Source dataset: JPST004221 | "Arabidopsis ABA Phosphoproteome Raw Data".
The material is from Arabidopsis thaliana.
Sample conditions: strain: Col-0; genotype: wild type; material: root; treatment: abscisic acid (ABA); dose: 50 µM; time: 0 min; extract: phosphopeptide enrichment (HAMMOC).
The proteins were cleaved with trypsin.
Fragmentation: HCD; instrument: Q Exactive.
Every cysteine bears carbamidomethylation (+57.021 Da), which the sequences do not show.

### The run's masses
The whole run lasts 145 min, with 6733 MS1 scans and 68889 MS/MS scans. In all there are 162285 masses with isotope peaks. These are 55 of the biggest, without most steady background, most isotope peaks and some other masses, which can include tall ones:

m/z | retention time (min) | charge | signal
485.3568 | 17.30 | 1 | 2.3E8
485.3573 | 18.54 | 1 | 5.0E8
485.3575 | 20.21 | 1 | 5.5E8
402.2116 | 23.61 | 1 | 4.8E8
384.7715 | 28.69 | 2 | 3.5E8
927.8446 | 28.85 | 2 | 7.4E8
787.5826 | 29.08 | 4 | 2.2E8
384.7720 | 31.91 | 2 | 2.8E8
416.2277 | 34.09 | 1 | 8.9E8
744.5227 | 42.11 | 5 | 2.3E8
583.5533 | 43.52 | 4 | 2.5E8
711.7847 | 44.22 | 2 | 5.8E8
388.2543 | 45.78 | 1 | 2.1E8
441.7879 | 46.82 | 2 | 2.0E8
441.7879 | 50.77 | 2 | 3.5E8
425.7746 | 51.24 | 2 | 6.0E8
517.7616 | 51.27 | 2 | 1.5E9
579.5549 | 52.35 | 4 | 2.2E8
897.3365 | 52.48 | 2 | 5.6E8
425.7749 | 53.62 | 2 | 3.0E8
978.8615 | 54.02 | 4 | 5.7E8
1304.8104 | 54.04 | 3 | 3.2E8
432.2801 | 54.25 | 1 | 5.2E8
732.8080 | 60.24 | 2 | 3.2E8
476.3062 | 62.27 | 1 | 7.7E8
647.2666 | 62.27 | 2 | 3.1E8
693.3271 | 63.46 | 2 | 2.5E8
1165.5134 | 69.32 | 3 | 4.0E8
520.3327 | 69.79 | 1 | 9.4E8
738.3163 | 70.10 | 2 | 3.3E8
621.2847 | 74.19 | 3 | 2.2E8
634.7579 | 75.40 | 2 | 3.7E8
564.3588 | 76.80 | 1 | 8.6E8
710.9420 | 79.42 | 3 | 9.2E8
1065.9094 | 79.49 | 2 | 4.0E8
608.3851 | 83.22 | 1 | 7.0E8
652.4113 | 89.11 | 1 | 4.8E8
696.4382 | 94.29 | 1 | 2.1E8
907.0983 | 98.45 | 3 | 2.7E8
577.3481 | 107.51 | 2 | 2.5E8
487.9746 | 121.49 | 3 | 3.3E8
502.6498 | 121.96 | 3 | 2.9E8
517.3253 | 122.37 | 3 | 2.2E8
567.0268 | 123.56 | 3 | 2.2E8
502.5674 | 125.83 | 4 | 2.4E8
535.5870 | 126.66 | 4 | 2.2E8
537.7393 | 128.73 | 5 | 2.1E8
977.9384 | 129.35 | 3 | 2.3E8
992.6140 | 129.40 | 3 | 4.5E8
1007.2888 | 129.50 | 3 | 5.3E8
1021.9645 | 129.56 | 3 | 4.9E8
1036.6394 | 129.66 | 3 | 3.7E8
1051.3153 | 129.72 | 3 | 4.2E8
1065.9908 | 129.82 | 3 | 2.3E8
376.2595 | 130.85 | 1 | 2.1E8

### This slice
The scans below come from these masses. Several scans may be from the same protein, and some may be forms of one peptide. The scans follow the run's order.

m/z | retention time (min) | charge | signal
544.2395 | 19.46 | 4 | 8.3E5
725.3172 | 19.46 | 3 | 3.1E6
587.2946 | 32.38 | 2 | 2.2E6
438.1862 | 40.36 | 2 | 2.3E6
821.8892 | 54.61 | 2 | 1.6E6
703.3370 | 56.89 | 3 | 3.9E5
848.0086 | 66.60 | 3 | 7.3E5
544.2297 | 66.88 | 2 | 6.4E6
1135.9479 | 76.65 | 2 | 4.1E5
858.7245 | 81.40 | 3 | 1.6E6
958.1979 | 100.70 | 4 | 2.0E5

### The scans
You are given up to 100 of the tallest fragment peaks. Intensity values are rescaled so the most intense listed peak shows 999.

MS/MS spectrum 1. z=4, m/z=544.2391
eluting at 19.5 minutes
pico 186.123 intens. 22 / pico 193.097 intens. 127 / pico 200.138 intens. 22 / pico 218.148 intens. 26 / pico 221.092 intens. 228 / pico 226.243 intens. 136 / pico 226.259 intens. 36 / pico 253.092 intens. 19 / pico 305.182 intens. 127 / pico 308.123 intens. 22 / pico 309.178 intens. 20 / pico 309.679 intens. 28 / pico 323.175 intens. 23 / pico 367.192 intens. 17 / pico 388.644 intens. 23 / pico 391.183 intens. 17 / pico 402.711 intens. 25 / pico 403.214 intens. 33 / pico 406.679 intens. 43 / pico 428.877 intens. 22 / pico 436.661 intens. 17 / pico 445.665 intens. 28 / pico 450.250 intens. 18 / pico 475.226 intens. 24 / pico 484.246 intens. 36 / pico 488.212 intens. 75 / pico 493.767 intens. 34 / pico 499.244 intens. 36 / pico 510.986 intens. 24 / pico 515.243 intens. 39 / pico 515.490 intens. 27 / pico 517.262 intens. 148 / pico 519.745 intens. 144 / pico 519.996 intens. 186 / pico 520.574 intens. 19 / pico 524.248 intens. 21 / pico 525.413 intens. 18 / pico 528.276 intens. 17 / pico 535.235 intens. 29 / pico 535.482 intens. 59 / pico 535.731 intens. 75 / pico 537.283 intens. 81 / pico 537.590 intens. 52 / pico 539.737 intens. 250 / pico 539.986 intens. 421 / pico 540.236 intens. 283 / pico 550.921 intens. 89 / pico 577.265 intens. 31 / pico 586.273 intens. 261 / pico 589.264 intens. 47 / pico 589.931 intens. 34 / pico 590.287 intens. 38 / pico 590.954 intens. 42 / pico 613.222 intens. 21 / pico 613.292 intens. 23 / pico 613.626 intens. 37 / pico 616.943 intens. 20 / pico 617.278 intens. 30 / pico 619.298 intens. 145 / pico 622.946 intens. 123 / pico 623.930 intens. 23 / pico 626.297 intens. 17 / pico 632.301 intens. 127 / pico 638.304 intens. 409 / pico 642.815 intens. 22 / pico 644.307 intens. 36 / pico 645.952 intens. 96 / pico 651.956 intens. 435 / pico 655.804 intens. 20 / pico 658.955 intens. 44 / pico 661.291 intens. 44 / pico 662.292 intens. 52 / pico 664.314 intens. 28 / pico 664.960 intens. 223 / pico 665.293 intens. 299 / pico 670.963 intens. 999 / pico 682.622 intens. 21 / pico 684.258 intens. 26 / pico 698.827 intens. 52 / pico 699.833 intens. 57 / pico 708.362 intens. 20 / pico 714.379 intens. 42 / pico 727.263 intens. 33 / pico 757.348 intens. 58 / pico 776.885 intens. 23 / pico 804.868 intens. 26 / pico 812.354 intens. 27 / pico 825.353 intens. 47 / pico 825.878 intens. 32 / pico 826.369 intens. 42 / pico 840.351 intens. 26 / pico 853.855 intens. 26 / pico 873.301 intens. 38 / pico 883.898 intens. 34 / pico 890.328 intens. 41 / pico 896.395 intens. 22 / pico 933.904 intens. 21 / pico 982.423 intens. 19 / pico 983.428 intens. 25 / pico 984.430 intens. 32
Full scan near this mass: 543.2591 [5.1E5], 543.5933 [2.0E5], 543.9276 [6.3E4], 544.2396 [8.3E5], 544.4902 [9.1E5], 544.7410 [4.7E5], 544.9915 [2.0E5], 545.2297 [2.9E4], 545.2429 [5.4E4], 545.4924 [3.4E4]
Candidate: YGSTDHDNLSSGKKS[Phospho]PDSAK
Confidence: high
Source protein: Clathrin interactor EPSIN 1 (EPSIN1, Q8VY07)
Annotated peaks: 186.123 [internal GK] | 193.097 [a2] | 200.138 [y2-H2O] | 218.148 [y2] | 221.092 [b2] | 253.092 [internal DH] | 305.182 [y3] | 308.123 [b3] | 388.644 [b7++] | 391.183 [y11+++] | 406.679 [y7++] | 428.877 [y12+++] | 436.661 [b8-H2O++] | 445.665 [b8++] | 450.250 [y9-H3PO4++] | 493.767 [y10-H3PO4++] | 499.244 [y9++] | 517.262 [y5] | 519.745 [precursor-H3PO4++++] | 519.996 [precursor-H3PO4++++ isotope] | 537.283 [y11-H3PO4++] | 539.737 [precursor-H2O++++] | 539.986 [precursor-NH3++++] | 540.236 [precursor-NH3++++ isotope] | 550.921 [y15+++] | 577.265 [y11-H2O++] | 586.273 [y11++] | 589.264 [y16+++] | 622.946 [y17+++] | 623.930 [b17+++] | 642.815 [y12++] | 651.956 [y18+++] | 670.963 [y19+++] | 684.258 [y6] | 699.833 [y13++] | 708.362 [y14-H3PO4++] | 714.379 [y7-H3PO4] | 757.348 [y14++] | 776.885 [y15-H3PO4++] | 812.354 [y7] | 825.878 [y15++] | 873.301 [b8-NH3] | 890.328 [b8] | 933.904 [y17++]

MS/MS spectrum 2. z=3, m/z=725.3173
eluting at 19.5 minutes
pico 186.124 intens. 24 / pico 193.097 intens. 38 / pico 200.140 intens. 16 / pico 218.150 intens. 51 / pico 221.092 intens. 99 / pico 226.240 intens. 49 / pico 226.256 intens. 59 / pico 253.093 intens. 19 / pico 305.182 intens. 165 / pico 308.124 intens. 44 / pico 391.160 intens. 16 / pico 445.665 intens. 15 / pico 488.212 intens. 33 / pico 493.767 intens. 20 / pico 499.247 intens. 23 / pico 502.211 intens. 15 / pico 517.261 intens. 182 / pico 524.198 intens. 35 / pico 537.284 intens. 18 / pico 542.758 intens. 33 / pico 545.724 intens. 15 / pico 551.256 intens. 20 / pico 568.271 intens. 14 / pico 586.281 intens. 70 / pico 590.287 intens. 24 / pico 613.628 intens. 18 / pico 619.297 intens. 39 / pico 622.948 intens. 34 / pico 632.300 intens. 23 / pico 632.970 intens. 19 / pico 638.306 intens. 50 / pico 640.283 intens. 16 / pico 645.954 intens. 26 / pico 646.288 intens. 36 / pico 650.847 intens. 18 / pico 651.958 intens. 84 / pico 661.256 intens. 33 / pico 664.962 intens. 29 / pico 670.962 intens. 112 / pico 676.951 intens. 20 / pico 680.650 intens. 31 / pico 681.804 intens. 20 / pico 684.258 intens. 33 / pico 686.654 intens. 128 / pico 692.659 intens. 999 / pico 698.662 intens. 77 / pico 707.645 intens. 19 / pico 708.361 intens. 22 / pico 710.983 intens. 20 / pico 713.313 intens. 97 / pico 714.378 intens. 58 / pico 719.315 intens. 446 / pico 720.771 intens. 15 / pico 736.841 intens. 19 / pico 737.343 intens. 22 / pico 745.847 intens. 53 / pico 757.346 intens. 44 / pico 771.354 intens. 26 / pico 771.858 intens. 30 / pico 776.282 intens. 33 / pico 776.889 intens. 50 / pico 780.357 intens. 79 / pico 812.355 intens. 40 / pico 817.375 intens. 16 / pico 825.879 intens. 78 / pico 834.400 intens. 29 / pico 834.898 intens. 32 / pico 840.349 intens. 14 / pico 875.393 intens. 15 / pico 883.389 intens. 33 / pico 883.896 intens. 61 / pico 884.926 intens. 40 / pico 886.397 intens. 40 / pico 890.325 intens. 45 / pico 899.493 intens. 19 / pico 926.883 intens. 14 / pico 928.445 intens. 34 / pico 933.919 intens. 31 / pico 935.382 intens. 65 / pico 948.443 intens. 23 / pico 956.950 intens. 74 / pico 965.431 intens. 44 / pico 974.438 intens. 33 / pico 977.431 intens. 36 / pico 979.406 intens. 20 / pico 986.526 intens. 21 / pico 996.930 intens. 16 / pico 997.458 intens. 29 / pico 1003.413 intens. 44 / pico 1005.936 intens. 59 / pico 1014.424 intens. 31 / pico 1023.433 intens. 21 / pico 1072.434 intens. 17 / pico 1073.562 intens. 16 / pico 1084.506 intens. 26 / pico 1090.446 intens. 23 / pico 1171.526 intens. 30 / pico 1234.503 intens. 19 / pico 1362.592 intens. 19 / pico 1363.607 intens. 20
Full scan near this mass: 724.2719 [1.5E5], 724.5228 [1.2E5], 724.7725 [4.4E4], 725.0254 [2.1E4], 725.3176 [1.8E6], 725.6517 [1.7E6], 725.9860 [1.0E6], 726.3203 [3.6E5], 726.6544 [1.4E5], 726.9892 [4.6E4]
The same neutral mass as scan 1, at another charge and at about the same time. Recurring here: that scan's y9++, y11++, y14++, y15++, y17++, y17+++, y18+++ and y19+++.
Candidate: YGSTDHDNLSSGKKS[Phospho]PDSAK
Confidence: high
Source protein: Clathrin interactor EPSIN 1 (EPSIN1, Q8VY07)
Annotated peaks: 186.124 [internal GK] | 193.097 [a2] | 200.140 [y2-H2O] | 218.150 [y2] | 221.092 [b2] | 253.093 [internal DH] | 305.182 [y3] | 308.124 [b3] | 391.160 [b4-H2O] | 445.665 [b8++] | 493.767 [y10-H3PO4++] | 499.247 [y9++] | 502.211 [b9++] | 517.261 [y5] | 524.198 [b5] | 537.284 [y11-H3PO4++] | 542.758 [y10++] | 545.724 [b10++] | 586.281 [y11++] | 622.948 [y17+++] | 650.847 [y13-H3PO4++] | 651.958 [y18+++] | 661.256 [b6] | 670.962 [y19+++] | 681.804 [b13++] | 684.258 [y6] | 692.659 [precursor-H3PO4+++] | 708.361 [y14-H3PO4++] | 714.378 [y7-H3PO4] | 719.315 [precursor-H2O+++] | 736.841 [b14-H2O++] | 737.343 [b14-NH3++] | 745.847 [b14++] | 757.346 [y14++] | 776.282 [b7] | 776.889 [y15-H3PO4++] | 780.357 [b15-H3PO4++] | 812.355 [y7] | 817.375 [y15-NH3++] | 825.879 [y15++] | 834.400 [y16-H3PO4++] | 834.898 [y16-H3PO4++ isotope] | 883.389 [y16++] | 883.896 [y16++ isotope] | 884.926 [y17-H3PO4++] | 886.397 [b17-H3PO4++] | 890.325 [b8] | 899.493 [y9-H3PO4] | 926.883 [b17-NH3++] | 928.445 [y18-H3PO4++] | 933.919 [y17++] | 935.382 [b17++] | 956.950 [y19-H3PO4++] | 965.431 [b19-H3PO4++] | 977.431 [y18++] | 986.526 [y10-H3PO4] | 996.930 [y19-H2O++] | 997.458 [y9] | 1003.413 [b9] | 1005.936 [y19++] | 1014.424 [b19++] | 1072.434 [b10-H2O] | 1073.562 [y11-H3PO4] | 1084.506 [y10] | 1090.446 [b10] | 1171.526 [y11] | 1234.503 [b12] | 1362.592 [b13]

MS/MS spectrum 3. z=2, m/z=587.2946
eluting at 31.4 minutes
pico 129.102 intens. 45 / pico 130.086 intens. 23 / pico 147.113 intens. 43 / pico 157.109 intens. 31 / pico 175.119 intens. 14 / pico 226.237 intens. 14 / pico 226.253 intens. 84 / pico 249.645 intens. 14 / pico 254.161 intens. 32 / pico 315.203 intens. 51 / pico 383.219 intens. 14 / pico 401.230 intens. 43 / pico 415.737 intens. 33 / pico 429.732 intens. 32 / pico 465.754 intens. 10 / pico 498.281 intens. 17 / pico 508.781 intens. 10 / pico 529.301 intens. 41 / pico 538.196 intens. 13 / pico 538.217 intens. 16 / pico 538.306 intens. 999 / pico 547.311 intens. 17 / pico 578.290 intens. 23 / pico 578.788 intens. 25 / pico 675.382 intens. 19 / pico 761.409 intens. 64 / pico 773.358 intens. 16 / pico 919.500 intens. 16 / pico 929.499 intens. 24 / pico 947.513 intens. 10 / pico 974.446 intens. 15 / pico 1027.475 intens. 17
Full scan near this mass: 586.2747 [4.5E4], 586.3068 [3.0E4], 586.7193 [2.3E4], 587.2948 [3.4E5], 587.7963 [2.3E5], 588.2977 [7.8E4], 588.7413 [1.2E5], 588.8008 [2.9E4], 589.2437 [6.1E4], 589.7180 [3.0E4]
Candidate: RPFPPPS[Phospho]PAK
Confidence: high
Source protein: CDPK-related kinase 7 (CRK7, Q9LET1) (or a close relative)
Annotated peaks: 129.102 [y1-H2O] | 130.086 [y1-NH3] | 147.113 [y1] | 254.161 [b2] | 315.203 [y3] | 383.219 [b3-H2O] | 401.230 [b3] | 429.732 [b8-H3PO4++] | 498.281 [b4] | 538.306 [precursor-H3PO4++] | 578.290 [precursor-H2O++] | 578.788 [precursor-H2O++ isotope] | 675.382 [y7-H3PO4] | 761.409 [b7-H3PO4] | 773.358 [y7] | 919.500 [y9-H3PO4] | 929.499 [b9-H3PO4] | 1027.475 [b9]

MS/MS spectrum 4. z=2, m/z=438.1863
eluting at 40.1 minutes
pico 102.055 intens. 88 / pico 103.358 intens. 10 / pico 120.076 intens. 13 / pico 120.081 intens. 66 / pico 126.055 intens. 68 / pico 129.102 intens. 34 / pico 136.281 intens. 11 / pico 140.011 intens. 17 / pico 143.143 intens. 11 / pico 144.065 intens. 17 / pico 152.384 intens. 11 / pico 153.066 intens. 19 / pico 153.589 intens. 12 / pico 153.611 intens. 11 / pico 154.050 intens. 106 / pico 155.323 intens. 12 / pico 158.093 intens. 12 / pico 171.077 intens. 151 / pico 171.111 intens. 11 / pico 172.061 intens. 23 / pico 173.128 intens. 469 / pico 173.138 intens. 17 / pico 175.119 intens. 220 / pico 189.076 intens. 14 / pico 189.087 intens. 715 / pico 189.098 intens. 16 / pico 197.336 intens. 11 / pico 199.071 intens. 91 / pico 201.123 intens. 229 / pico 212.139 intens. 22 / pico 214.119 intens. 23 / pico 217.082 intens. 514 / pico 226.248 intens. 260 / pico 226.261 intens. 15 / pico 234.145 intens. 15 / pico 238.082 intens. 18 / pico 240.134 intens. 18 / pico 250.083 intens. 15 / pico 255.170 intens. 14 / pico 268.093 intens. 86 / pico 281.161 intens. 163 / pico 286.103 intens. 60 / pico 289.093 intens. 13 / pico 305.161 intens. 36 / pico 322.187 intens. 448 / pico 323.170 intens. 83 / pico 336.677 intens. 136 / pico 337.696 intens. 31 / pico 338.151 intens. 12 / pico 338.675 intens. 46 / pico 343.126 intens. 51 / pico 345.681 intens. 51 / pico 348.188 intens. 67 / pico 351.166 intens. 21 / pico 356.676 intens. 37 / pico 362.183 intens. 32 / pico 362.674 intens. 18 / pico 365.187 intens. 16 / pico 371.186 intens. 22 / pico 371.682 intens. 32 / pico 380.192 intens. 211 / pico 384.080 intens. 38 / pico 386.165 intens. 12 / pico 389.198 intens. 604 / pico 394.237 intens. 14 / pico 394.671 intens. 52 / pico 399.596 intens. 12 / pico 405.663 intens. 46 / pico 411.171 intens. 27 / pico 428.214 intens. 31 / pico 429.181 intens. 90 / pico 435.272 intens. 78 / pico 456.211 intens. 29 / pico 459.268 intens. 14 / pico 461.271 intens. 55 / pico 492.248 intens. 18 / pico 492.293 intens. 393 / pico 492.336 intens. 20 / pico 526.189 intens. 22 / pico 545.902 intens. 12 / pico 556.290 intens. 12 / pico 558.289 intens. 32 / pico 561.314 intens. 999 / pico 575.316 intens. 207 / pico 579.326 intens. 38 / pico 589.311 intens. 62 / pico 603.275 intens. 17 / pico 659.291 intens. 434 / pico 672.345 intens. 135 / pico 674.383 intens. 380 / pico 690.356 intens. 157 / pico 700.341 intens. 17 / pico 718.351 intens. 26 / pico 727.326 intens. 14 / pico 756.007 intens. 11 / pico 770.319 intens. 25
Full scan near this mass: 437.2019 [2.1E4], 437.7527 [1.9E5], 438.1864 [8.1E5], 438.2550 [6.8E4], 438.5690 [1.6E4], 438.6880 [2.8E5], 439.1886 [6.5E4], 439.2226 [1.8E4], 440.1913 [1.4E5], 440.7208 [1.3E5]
Candidate: SES[Phospho]GIFR
Confidence: high
Source protein: CDPK-related kinase 7 (CRK7, Q9LET1)
Annotated peaks: 102.055 [immonium E] | 120.081 [immonium F] | 158.093 [y1-NH3] | 171.111 [internal GI] | 175.119 [y1] | 189.087 [a2] | 199.071 [b2-H2O] | 217.082 [b2] | 281.161 [y5-H3PO4++] | 286.103 [b3-H3PO4] | 305.161 [y2-NH3] | 322.187 [y2] | 343.126 [b4-H3PO4] | 345.681 [y6-H3PO4++] | 384.080 [b3] | 389.198 [precursor-H3PO4++] | 394.671 [y6++] | 429.181 [precursor-H2O++] | 435.272 [y3] | 456.211 [b5-H3PO4] | 492.293 [y4] | 561.314 [y5-H3PO4] | 603.275 [b6-H3PO4] | 659.291 [y5] | 690.356 [y6-H3PO4] | 770.319 [y6-H2O]

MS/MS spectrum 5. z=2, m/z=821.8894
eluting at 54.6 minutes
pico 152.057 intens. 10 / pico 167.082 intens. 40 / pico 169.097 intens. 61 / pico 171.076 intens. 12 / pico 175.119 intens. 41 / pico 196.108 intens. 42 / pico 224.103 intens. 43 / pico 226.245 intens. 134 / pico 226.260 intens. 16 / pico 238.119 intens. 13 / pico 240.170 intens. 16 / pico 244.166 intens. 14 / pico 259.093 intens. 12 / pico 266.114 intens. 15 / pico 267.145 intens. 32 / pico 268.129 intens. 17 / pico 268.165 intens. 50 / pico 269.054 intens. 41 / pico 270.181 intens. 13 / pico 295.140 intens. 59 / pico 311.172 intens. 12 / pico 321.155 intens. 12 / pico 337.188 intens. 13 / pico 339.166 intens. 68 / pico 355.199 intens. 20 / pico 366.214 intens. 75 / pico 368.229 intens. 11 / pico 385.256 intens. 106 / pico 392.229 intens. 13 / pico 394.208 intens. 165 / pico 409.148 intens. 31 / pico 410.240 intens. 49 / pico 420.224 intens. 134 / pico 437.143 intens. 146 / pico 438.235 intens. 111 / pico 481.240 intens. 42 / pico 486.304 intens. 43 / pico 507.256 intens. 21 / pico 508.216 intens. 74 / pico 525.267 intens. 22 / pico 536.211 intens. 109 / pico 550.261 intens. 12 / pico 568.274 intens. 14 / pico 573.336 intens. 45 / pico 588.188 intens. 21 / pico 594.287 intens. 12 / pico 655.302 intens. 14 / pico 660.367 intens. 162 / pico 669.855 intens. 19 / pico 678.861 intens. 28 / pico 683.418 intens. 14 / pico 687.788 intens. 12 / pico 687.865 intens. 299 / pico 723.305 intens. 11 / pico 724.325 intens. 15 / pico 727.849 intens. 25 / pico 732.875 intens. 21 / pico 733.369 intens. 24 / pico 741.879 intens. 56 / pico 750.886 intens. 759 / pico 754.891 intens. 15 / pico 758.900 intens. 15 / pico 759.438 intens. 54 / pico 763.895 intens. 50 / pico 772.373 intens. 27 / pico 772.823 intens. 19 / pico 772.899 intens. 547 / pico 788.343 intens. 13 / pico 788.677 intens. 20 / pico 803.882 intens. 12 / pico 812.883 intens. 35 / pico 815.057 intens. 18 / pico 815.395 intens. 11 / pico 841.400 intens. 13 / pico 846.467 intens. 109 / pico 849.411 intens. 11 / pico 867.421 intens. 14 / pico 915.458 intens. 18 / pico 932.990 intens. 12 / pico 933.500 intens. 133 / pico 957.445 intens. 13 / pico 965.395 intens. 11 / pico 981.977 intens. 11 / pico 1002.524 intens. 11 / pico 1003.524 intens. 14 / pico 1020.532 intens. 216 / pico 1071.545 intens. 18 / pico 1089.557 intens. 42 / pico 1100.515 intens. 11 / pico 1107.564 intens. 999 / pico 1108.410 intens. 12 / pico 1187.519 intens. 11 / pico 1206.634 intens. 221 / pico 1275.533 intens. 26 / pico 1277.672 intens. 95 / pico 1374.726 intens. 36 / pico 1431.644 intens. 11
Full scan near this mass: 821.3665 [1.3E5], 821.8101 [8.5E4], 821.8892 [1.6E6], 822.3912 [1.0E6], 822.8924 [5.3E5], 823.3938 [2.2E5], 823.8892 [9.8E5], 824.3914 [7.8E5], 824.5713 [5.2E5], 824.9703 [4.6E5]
Candidate: TS[Phospho]PAVSSSSVSSTPLR
Confidence: fairly high
Next best: T[Phospho]SPAVSSSSVSSTPLR (very low)
Source protein: CDPK-related kinase 7 (CRK7, Q9LET1)
Annotated peaks (top candidate): 169.097 [internal PA] | 171.076 [b2-H3PO4] | 175.119 [y1] | 268.129 [b3-H3PO4] | 268.165 [internal PAV] | 269.054 [b2] | 339.166 [b4-H3PO4] | 355.199 [internal PAVS] | 368.229 [y3-NH3] | 385.256 [y3] | 409.148 [a4] | 437.143 [b4] | 438.235 [b5-H3PO4] | 486.304 [y4] | 508.216 [a5] | 525.267 [b6-H3PO4] | 536.211 [b5] | 573.336 [y5] | 660.367 [y6] | 678.861 [y14-H2O++] | 687.865 [y14++] | 759.438 [y7] | 772.899 [precursor-H3PO4++] | 812.883 [precursor-H2O++] | 846.467 [y8] | 933.500 [y9] | 965.395 [b10-H2O] | 1002.524 [y10-H2O] | 1020.532 [y10] | 1089.557 [y11-H2O] | 1107.564 [y11] | 1206.634 [y12] | 1277.672 [y13] | 1374.726 [y14]

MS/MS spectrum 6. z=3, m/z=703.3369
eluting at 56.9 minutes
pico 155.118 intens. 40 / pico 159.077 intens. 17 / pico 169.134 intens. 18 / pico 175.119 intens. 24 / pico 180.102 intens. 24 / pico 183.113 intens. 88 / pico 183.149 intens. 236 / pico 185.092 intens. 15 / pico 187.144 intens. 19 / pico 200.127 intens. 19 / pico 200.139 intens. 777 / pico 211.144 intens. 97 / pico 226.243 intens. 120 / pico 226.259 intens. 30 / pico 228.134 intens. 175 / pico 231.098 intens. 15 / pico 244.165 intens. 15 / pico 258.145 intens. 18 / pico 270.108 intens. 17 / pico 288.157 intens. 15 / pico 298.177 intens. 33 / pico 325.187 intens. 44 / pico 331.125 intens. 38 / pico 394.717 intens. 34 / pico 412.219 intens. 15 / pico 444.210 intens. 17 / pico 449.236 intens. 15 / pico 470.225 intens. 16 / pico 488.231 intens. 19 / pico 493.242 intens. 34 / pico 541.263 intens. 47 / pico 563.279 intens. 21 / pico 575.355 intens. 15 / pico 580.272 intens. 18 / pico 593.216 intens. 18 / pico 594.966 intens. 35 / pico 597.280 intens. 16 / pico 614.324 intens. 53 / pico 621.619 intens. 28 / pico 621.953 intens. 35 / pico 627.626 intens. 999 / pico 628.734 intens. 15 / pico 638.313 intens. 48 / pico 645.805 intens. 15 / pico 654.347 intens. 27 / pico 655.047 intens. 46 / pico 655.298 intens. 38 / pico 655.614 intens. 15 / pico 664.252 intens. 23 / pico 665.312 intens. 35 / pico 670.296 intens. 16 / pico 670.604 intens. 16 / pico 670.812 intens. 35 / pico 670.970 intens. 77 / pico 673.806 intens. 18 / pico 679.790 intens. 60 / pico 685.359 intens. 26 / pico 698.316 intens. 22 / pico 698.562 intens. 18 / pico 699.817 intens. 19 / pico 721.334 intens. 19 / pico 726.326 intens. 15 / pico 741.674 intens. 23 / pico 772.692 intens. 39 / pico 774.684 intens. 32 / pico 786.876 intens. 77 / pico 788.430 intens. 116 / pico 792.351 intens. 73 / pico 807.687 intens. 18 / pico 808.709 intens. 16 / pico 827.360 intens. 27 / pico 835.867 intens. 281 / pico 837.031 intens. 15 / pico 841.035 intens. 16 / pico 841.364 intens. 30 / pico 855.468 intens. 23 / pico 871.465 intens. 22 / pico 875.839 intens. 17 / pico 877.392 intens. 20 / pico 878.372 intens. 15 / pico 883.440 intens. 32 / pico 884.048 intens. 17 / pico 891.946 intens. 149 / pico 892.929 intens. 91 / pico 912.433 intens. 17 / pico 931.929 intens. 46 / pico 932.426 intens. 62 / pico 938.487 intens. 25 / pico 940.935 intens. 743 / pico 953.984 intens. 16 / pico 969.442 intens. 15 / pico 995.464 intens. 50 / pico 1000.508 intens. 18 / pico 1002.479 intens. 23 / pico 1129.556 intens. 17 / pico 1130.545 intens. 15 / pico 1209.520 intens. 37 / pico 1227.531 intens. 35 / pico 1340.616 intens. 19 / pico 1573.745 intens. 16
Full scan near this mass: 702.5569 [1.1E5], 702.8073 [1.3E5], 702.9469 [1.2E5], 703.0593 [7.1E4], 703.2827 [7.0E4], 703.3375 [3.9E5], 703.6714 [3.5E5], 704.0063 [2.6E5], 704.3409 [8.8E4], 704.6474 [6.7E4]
Candidate: NLPISNEIEET[Phospho]PKNSSQK
Confidence: high
Source protein: CDPK-related kinase 7 (CRK7, Q9LET1)
Annotated peaks: 183.149 [internal LP-CO] | 200.139 [a2] | 211.144 [internal LP] | 228.134 [b2] | 258.145 [y2-NH3] | 298.177 [internal PIS] | 325.187 [b3] | 331.125 [internal SNE] | 394.717 [y7++] | 412.219 [internal PISN] | 444.210 [internal ISNE] | 449.236 [y4] | 541.263 [internal PISNE] | 563.279 [y5] | 627.626 [y16+++] | 654.347 [internal PISNEI] | 670.812 [y11++] | 726.326 [y12-H2O++] | 786.876 [y14-H3PO4++] | 788.430 [y7] | 792.351 [y13++] | 827.360 [y14-NH3++] | 835.867 [y14++] | 871.465 [y8-H3PO4] | 891.946 [y16-H3PO4++] | 931.929 [y16-H2O++] | 932.426 [y16-NH3++] | 940.935 [y16++] | 969.442 [y8] | 1000.508 [y9-H3PO4] | 1129.556 [y10-H3PO4] | 1209.520 [y10-H2O] | 1227.531 [y10] | 1340.616 [y11]

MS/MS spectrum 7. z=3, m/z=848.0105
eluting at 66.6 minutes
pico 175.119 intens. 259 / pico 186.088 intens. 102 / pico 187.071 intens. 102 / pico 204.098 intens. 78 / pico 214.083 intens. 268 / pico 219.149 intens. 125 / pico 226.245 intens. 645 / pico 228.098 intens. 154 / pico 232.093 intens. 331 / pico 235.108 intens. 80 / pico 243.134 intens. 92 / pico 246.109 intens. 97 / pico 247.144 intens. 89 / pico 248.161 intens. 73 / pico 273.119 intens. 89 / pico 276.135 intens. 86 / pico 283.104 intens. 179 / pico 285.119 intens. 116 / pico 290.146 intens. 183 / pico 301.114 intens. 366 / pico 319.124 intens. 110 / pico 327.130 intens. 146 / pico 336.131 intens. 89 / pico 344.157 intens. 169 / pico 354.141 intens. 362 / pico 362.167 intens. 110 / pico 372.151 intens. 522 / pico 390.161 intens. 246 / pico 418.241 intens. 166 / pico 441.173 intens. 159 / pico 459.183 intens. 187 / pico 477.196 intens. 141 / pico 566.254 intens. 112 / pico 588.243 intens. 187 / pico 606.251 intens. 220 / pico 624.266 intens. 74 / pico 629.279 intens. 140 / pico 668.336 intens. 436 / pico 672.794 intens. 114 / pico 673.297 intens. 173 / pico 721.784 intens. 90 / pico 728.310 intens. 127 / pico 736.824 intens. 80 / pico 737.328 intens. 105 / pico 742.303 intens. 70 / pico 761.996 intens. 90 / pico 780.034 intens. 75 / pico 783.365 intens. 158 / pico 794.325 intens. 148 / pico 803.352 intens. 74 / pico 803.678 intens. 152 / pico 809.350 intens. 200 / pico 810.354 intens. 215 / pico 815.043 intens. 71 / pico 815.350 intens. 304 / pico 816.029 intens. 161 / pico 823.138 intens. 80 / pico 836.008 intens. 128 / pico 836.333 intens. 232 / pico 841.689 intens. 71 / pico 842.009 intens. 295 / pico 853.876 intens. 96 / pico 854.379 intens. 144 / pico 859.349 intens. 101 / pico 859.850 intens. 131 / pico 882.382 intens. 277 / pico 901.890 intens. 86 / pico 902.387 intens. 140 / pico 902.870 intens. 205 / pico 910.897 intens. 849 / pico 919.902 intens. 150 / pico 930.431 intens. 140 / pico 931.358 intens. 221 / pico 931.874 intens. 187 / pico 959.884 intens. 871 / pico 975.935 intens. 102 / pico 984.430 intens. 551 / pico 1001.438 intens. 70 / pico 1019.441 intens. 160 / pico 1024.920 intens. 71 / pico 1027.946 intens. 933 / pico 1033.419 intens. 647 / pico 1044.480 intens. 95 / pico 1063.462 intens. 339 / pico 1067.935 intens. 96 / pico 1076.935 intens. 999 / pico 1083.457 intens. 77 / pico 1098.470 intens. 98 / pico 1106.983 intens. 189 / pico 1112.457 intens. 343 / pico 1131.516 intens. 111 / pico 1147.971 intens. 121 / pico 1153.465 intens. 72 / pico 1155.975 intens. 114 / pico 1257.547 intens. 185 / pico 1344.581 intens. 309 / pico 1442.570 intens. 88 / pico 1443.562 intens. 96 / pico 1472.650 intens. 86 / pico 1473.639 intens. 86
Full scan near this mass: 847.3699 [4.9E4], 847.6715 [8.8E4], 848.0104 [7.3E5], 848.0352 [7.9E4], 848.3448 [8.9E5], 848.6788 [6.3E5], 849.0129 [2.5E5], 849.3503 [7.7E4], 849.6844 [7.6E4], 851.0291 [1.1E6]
Candidate: SGSSASFGGSFQSGS[Phospho]SNFDSYKDR
Confidence: high
Source protein: Clathrin interactor EPSIN 1 (EPSIN1, Q8VY07)
Annotated peaks: 175.119 [y1] | 204.098 [a3] | 214.083 [b3-H2O] | 228.098 [internal SSA-H2O] | 232.093 [b3] | 235.108 [internal SF] | 246.109 [internal SSA] | 273.119 [y2-NH3] | 276.135 [internal FQ] | 290.146 [y2] | 301.114 [b4-H2O] | 319.124 [b4] | 362.167 [a5] | 372.151 [b5-H2O] | 390.161 [b5] | 418.241 [y3] | 459.183 [b6-H2O] | 477.196 [b6] | 566.254 [y9++] | 606.251 [b7-H2O] | 624.266 [b7] | 629.279 [y11-H3PO4++] | 668.336 [y5] | 672.794 [y12-H3PO4++] | 673.297 [y12-H3PO4++ isotope] | 721.784 [y12++] | 736.824 [y13-H3PO4++] | 737.328 [y13-H3PO4++ isotope] | 783.365 [y6] | 810.354 [y14-H3PO4++] | 815.350 [precursor-H3PO4+++] | 842.009 [precursor-H2O+++] | 853.876 [y15-H3PO4++] | 854.379 [y15-H3PO4++ isotope] | 859.349 [y14++] | 859.850 [y14++ isotope] | 882.382 [y16-H3PO4++] | 902.870 [y15++] | 910.897 [y17-H3PO4++] | 930.431 [y7] | 959.884 [y17++] | 984.430 [y18-H3PO4++] | 1024.920 [y18-NH3++] | 1027.946 [y19-H3PO4++] | 1033.419 [y18++] | 1044.480 [y8] | 1063.462 [y20-H3PO4++] | 1067.935 [y19-H2O++] | 1076.935 [y19++] | 1106.983 [y21-H3PO4++] | 1112.457 [y20++] | 1131.516 [y9] | 1155.975 [y21++] | 1257.547 [y11-H3PO4] | 1344.581 [y12-H3PO4] | 1442.570 [y12] | 1443.562 [y12 isotope] | 1472.650 [y13-H3PO4]

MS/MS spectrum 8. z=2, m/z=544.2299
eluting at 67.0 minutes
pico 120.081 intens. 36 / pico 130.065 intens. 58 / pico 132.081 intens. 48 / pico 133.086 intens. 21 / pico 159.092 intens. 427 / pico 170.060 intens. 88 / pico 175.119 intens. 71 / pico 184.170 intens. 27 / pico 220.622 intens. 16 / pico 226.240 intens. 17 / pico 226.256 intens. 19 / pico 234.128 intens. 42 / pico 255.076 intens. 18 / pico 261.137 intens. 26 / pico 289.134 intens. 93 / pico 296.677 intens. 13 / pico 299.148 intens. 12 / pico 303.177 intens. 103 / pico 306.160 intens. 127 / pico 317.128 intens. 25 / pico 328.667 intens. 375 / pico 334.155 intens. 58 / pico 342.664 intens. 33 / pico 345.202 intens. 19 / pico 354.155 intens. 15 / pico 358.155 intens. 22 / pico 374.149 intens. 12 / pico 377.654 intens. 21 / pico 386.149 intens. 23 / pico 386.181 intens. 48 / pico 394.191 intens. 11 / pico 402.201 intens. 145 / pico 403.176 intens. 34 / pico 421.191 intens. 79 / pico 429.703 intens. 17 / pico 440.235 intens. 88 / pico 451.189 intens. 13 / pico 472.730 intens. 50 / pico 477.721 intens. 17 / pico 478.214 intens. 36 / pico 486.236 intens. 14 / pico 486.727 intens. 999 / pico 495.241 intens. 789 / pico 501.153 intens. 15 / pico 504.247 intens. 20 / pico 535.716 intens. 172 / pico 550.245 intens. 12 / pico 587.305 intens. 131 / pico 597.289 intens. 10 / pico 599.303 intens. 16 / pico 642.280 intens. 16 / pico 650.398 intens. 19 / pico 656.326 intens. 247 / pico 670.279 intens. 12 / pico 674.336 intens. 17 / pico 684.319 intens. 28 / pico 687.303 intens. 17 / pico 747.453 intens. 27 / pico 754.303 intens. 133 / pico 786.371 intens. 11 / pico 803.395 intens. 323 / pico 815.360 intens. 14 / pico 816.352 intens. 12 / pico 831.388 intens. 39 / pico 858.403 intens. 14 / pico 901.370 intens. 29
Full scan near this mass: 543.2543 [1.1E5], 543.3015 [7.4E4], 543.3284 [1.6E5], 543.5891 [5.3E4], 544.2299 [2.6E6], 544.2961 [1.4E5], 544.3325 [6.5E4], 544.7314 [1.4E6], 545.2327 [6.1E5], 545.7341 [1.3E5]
Candidate: WFS[Phospho]FHQR
Confidence: high
Source protein: U-box domain-containing protein 41 (PUB41, Q0WUF6)
Annotated peaks: 120.081 [immonium F] | 159.092 [immonium W] | 175.119 [y1] | 303.177 [y2] | 306.160 [a2] | 328.667 [y5-H3PO4++] | 334.155 [b2] | 377.654 [y5++] | 402.201 [y6-H3PO4++] | 403.176 [b3-H3PO4] | 440.235 [y3] | 451.189 [y6++] | 495.241 [precursor-H3PO4++] | 501.153 [b3] | 535.716 [precursor-NH3++] | 550.245 [b4-H3PO4] | 587.305 [y4] | 656.326 [y5-H3PO4] | 687.303 [b5-H3PO4] | 754.303 [y5] | 803.395 [y6-H3PO4] | 815.360 [b6-H3PO4] | 901.370 [y6]

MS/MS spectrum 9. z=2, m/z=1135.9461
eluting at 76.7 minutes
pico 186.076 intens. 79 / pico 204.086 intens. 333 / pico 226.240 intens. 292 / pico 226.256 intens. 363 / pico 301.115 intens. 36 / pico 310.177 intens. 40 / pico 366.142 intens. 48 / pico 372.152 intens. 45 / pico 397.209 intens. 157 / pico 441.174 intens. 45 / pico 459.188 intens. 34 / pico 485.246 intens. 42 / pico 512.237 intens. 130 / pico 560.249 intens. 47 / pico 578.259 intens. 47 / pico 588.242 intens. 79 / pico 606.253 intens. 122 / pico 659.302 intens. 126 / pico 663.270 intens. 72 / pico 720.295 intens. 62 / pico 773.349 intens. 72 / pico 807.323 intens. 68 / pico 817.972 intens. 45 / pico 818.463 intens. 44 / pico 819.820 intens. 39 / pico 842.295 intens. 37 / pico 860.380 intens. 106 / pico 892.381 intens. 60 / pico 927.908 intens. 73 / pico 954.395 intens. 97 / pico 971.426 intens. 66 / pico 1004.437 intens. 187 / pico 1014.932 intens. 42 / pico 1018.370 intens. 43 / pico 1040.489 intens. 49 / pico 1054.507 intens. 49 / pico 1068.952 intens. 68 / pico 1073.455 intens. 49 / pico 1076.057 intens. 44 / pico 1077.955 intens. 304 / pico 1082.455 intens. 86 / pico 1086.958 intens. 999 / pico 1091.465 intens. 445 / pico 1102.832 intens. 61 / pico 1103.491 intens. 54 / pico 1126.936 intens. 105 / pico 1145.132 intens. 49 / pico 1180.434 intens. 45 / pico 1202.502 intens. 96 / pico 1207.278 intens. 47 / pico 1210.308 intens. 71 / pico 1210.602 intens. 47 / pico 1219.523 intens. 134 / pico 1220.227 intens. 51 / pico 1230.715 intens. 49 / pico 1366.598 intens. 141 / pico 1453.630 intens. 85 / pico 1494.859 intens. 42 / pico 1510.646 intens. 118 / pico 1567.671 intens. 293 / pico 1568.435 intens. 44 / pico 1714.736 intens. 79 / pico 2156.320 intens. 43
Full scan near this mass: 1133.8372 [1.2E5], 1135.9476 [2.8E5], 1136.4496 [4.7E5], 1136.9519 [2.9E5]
Compared with scan 7, the neutral mass is about 271.13 Da lighter. Moved by the same mass: scan 7's y5 to 397.209 (y3 here), y6 to 512.237 (y4 here), y7 to 659.302 (y5 here), y8 to 773.349 (y6 here), y9 to 860.380 (y7 here).
Candidate: SGSSAS[Phospho]FGGSFQSGSSNFDSYK
Confidence: medium
Next best: SGSS[Phospho]ASFGGSFQSGSSNFDSYK (very low); SGS[Phospho]SASFGGSFQSGSSNFDSYK (very low)
Source protein: Clathrin interactor EPSIN 1 (EPSIN1, Q8VY07)
Annotated peaks (top candidate): 301.115 [b4-H2O] | 310.177 [y2] | 372.152 [b5-H2O] | 397.209 [y3] | 459.188 [b6-H3PO4] | 512.237 [y4] | 606.253 [b7-H3PO4] | 659.302 [y5] | 663.270 [b8-H3PO4] | 720.295 [b9-H3PO4] | 773.349 [y6] | 807.323 [b10-H3PO4] | 860.380 [y7] | 892.381 [y17-H3PO4++] | 927.908 [y18-H3PO4++] | 954.395 [b11-H3PO4] | 971.426 [y19-H3PO4++] | 1004.437 [y9] | 1014.932 [y20-H3PO4++] | 1073.455 [y10-H2O] | 1082.455 [b12-H3PO4] | 1086.958 [precursor-H3PO4++] | 1091.465 [y10] | 1126.936 [precursor-H2O++] | 1180.434 [b12] | 1202.502 [y11-NH3] | 1219.523 [y11] | 1366.598 [y12] | 1453.630 [y13] | 1510.646 [y14] | 1567.671 [y15] | 1714.736 [y16]

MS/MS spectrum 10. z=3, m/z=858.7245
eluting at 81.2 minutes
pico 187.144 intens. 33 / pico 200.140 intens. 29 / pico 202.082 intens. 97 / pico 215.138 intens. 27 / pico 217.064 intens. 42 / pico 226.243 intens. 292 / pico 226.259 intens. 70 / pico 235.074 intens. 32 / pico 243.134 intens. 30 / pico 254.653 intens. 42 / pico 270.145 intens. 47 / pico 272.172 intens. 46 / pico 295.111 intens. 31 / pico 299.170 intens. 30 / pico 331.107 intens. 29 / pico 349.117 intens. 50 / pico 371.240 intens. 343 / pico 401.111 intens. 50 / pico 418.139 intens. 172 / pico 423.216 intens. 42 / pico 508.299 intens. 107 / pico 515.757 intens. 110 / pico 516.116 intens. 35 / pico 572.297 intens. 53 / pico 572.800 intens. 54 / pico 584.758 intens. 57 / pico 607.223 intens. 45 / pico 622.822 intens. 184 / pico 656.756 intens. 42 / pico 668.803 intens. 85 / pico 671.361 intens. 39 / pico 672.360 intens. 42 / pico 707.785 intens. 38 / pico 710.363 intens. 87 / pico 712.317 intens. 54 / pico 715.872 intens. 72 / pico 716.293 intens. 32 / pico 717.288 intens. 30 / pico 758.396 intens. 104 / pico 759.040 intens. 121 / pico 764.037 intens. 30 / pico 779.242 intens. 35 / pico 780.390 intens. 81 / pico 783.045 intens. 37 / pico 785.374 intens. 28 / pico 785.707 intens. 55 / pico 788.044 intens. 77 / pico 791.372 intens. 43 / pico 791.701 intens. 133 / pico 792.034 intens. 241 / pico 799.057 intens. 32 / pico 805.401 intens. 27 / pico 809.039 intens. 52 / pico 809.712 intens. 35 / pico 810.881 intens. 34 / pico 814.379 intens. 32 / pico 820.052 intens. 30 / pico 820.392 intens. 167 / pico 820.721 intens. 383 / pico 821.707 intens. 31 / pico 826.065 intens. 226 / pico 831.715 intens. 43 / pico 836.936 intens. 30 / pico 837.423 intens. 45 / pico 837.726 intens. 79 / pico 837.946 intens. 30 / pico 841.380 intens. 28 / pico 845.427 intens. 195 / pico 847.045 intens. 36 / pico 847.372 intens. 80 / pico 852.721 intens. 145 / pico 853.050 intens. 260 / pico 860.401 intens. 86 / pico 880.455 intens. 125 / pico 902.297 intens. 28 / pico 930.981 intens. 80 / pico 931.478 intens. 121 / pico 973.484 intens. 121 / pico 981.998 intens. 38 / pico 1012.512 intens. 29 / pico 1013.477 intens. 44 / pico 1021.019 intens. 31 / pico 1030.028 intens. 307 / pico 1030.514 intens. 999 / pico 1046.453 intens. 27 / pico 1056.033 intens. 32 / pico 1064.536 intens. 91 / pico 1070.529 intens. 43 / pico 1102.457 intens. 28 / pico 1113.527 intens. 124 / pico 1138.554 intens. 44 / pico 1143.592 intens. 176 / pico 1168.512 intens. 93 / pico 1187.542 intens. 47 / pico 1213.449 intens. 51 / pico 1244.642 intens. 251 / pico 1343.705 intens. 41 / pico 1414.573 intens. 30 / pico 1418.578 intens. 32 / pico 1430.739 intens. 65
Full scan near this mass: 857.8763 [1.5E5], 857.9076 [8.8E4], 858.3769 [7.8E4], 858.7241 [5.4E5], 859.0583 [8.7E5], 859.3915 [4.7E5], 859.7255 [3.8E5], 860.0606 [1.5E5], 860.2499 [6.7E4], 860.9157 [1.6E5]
Candidate: NSM[Oxidation]S[Phospho]PTTSLESVTIGQSSYHPVR
Confidence: high
Source protein: U-box domain-containing protein 41 (PUB41, Q0WUF6)
Annotated peaks: 187.144 [internal TI-CO] | 202.082 [b2] | 215.138 [internal TI] | 217.064 [internal SM[Oxidation]-H2O] | 235.074 [internal SM[Oxidation]] | 243.134 [internal LE] | 254.653 [y4++] | 299.170 [internal IGQ] | 331.107 [b3-H2O] | 349.117 [b3] | 371.240 [y3] | 418.139 [b4-H3PO4] | 423.216 [y7++] | 508.299 [y4] | 515.757 [y9++] | 516.116 [b4] | 572.297 [y10++] | 572.800 [y10++ isotope] | 622.822 [y11++] | 671.361 [y5] | 672.360 [y12++] | 715.872 [y13++] | 717.288 [b7-H3PO4] | 758.396 [y6] | 780.390 [y14++] | 791.701 [y21+++] | 792.034 [y21+++ isotope] | 826.065 [precursor-H3PO4+++] | 836.936 [y15++] | 845.427 [y7] | 852.721 [precursor-H2O+++] | 853.050 [precursor-NH3+++] | 880.455 [y16++] | 902.297 [b8] | 930.981 [y17++] | 931.478 [y17++ isotope] | 973.484 [y8] | 1013.477 [y9-NH3] | 1021.019 [y19-H2O++] | 1030.028 [y19++] | 1030.514 [y9] | 1046.453 [b10-H3PO4] | 1064.536 [y20-H3PO4++] | 1102.457 [b20++] | 1113.527 [y20++] | 1143.592 [y10] | 1213.449 [b11-H2O] | 1244.642 [y11] | 1343.705 [y12] | 1430.739 [y13]

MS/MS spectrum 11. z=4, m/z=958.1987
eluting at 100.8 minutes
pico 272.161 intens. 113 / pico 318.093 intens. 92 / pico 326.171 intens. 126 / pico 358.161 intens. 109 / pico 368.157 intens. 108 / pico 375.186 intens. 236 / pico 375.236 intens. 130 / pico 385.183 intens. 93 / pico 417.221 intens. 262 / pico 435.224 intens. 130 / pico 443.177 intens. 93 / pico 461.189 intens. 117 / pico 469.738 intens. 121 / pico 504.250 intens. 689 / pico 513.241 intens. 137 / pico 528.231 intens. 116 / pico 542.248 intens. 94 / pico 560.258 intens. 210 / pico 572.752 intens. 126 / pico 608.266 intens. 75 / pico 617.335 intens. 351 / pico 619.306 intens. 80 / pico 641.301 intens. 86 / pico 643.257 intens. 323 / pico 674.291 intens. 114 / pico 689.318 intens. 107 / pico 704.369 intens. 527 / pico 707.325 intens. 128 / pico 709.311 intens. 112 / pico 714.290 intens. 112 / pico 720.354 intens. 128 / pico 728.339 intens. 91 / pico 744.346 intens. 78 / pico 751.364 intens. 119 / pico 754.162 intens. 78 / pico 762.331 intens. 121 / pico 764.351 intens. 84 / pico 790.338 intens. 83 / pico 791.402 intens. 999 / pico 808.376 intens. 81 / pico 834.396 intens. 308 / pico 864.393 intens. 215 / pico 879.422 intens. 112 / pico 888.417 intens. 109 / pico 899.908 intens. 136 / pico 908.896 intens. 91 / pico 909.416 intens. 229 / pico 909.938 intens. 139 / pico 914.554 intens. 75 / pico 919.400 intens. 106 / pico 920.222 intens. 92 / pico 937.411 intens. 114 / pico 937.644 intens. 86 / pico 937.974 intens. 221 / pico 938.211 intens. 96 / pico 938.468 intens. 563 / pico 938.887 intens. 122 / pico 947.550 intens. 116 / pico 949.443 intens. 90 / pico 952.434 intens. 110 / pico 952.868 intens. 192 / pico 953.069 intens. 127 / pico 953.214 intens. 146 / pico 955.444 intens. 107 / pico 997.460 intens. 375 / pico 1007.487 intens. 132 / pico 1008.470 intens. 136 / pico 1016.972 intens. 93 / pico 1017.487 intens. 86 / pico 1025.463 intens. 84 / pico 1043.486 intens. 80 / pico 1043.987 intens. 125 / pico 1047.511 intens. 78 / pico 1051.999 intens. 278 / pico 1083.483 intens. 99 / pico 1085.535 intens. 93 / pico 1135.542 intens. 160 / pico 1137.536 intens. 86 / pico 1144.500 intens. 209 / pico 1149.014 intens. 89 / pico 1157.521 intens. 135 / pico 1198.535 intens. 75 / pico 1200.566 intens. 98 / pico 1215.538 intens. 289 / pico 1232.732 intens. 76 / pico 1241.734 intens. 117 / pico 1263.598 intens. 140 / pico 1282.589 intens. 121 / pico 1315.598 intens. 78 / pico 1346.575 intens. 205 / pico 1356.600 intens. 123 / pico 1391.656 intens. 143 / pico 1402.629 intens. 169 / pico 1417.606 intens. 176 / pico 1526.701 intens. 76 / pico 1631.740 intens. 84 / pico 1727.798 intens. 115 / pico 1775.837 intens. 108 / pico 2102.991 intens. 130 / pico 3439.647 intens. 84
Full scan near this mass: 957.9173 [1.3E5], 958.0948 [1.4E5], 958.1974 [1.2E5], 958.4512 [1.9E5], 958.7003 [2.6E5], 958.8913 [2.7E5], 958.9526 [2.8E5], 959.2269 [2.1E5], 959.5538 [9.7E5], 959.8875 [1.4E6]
Candidate: TGLYSTQQQQQQQQQQQAPDISDDFFSSLSNQR
Confidence: high
Source protein: Clathrin interactor EPSIN 1 (EPSIN1, Q8VY07)
Annotated peaks: 272.161 [b3] | 318.093 [internal SDD] | 326.171 [internal PDI] | 375.186 [internal SSLS] | 385.183 [internal QQQ] | 417.221 [y3] | 435.224 [b4] | 469.738 [y8++] | 504.250 [y4] | 513.241 [internal QQQQ] | 528.231 [internal PDISD] | 617.335 [y5] | 643.257 [internal PDISDD] | 704.369 [y6] | 751.364 [b7] | 791.402 [y7] | 864.393 [y15++] | 879.422 [b8] | 899.908 [y16++] | 938.468 [y8] | 955.444 [y17-NH3++] | 1007.487 [b9] | 1083.483 [y19-NH3++] | 1085.535 [y9] | 1135.542 [b10] | 1200.566 [y10] | 1263.598 [b11] | 1315.598 [y11] | 1391.656 [b12] | 1402.629 [y12] | 1727.798 [y15] | 1775.837 [b15] | 2102.991 [b18]

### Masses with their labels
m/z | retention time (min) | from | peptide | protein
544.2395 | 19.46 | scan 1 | YGSTDHDNLSSGKKS[Phospho]PDSAK | EPSIN1
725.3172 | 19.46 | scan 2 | YGSTDHDNLSSGKKS[Phospho]PDSAK | EPSIN1
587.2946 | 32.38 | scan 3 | RPFPPPS[Phospho]PAK | CRK7 (or a close relative)
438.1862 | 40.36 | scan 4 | SES[Phospho]GIFR | CRK7
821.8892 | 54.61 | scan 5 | TS[Phospho]PAVSSSSVSSTPLR (site uncertain) | CRK7
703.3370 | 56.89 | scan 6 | NLPISNEIEET[Phospho]PKNSSQK | CRK7
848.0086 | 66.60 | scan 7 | SGSSASFGGSFQSGS[Phospho]SNFDSYKDR | EPSIN1
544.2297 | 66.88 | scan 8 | WFS[Phospho]FHQR | PUB41
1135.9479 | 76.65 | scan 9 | SGSSAS[Phospho]FGGSFQSGSSNFDSYK (site uncertain) | EPSIN1
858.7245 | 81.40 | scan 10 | NSM[Oxidation]S[Phospho]PTTSLESVTIGQSSYHPVR | PUB41
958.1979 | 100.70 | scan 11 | TGLYSTQQQQQQQQQQQAPDISDDFFSSLSNQR | EPSIN1

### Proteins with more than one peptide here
- Scans 1, 2, 7, 9 and 11: 4 peptides of Clathrin interactor EPSIN 1 (EPSIN1, Q8VY07). These scans cover residues 174-197, 232-251 and 520-552 of its 560 residues.
- Scans 3, 4, 5 and 6: 4 peptides of CDPK-related kinase 7 (CRK7, Q9LET1). These scans cover residues 15-32, 52-67, 71-80 and 332-338 of its 577 residues. 1 of the peptides could also come from a close relative.
- Scans 8 and 10: 2 peptides of U-box domain-containing protein 41 (PUB41, Q0WUF6). These scans cover residues 8-14 and 170-192 of its 559 residues.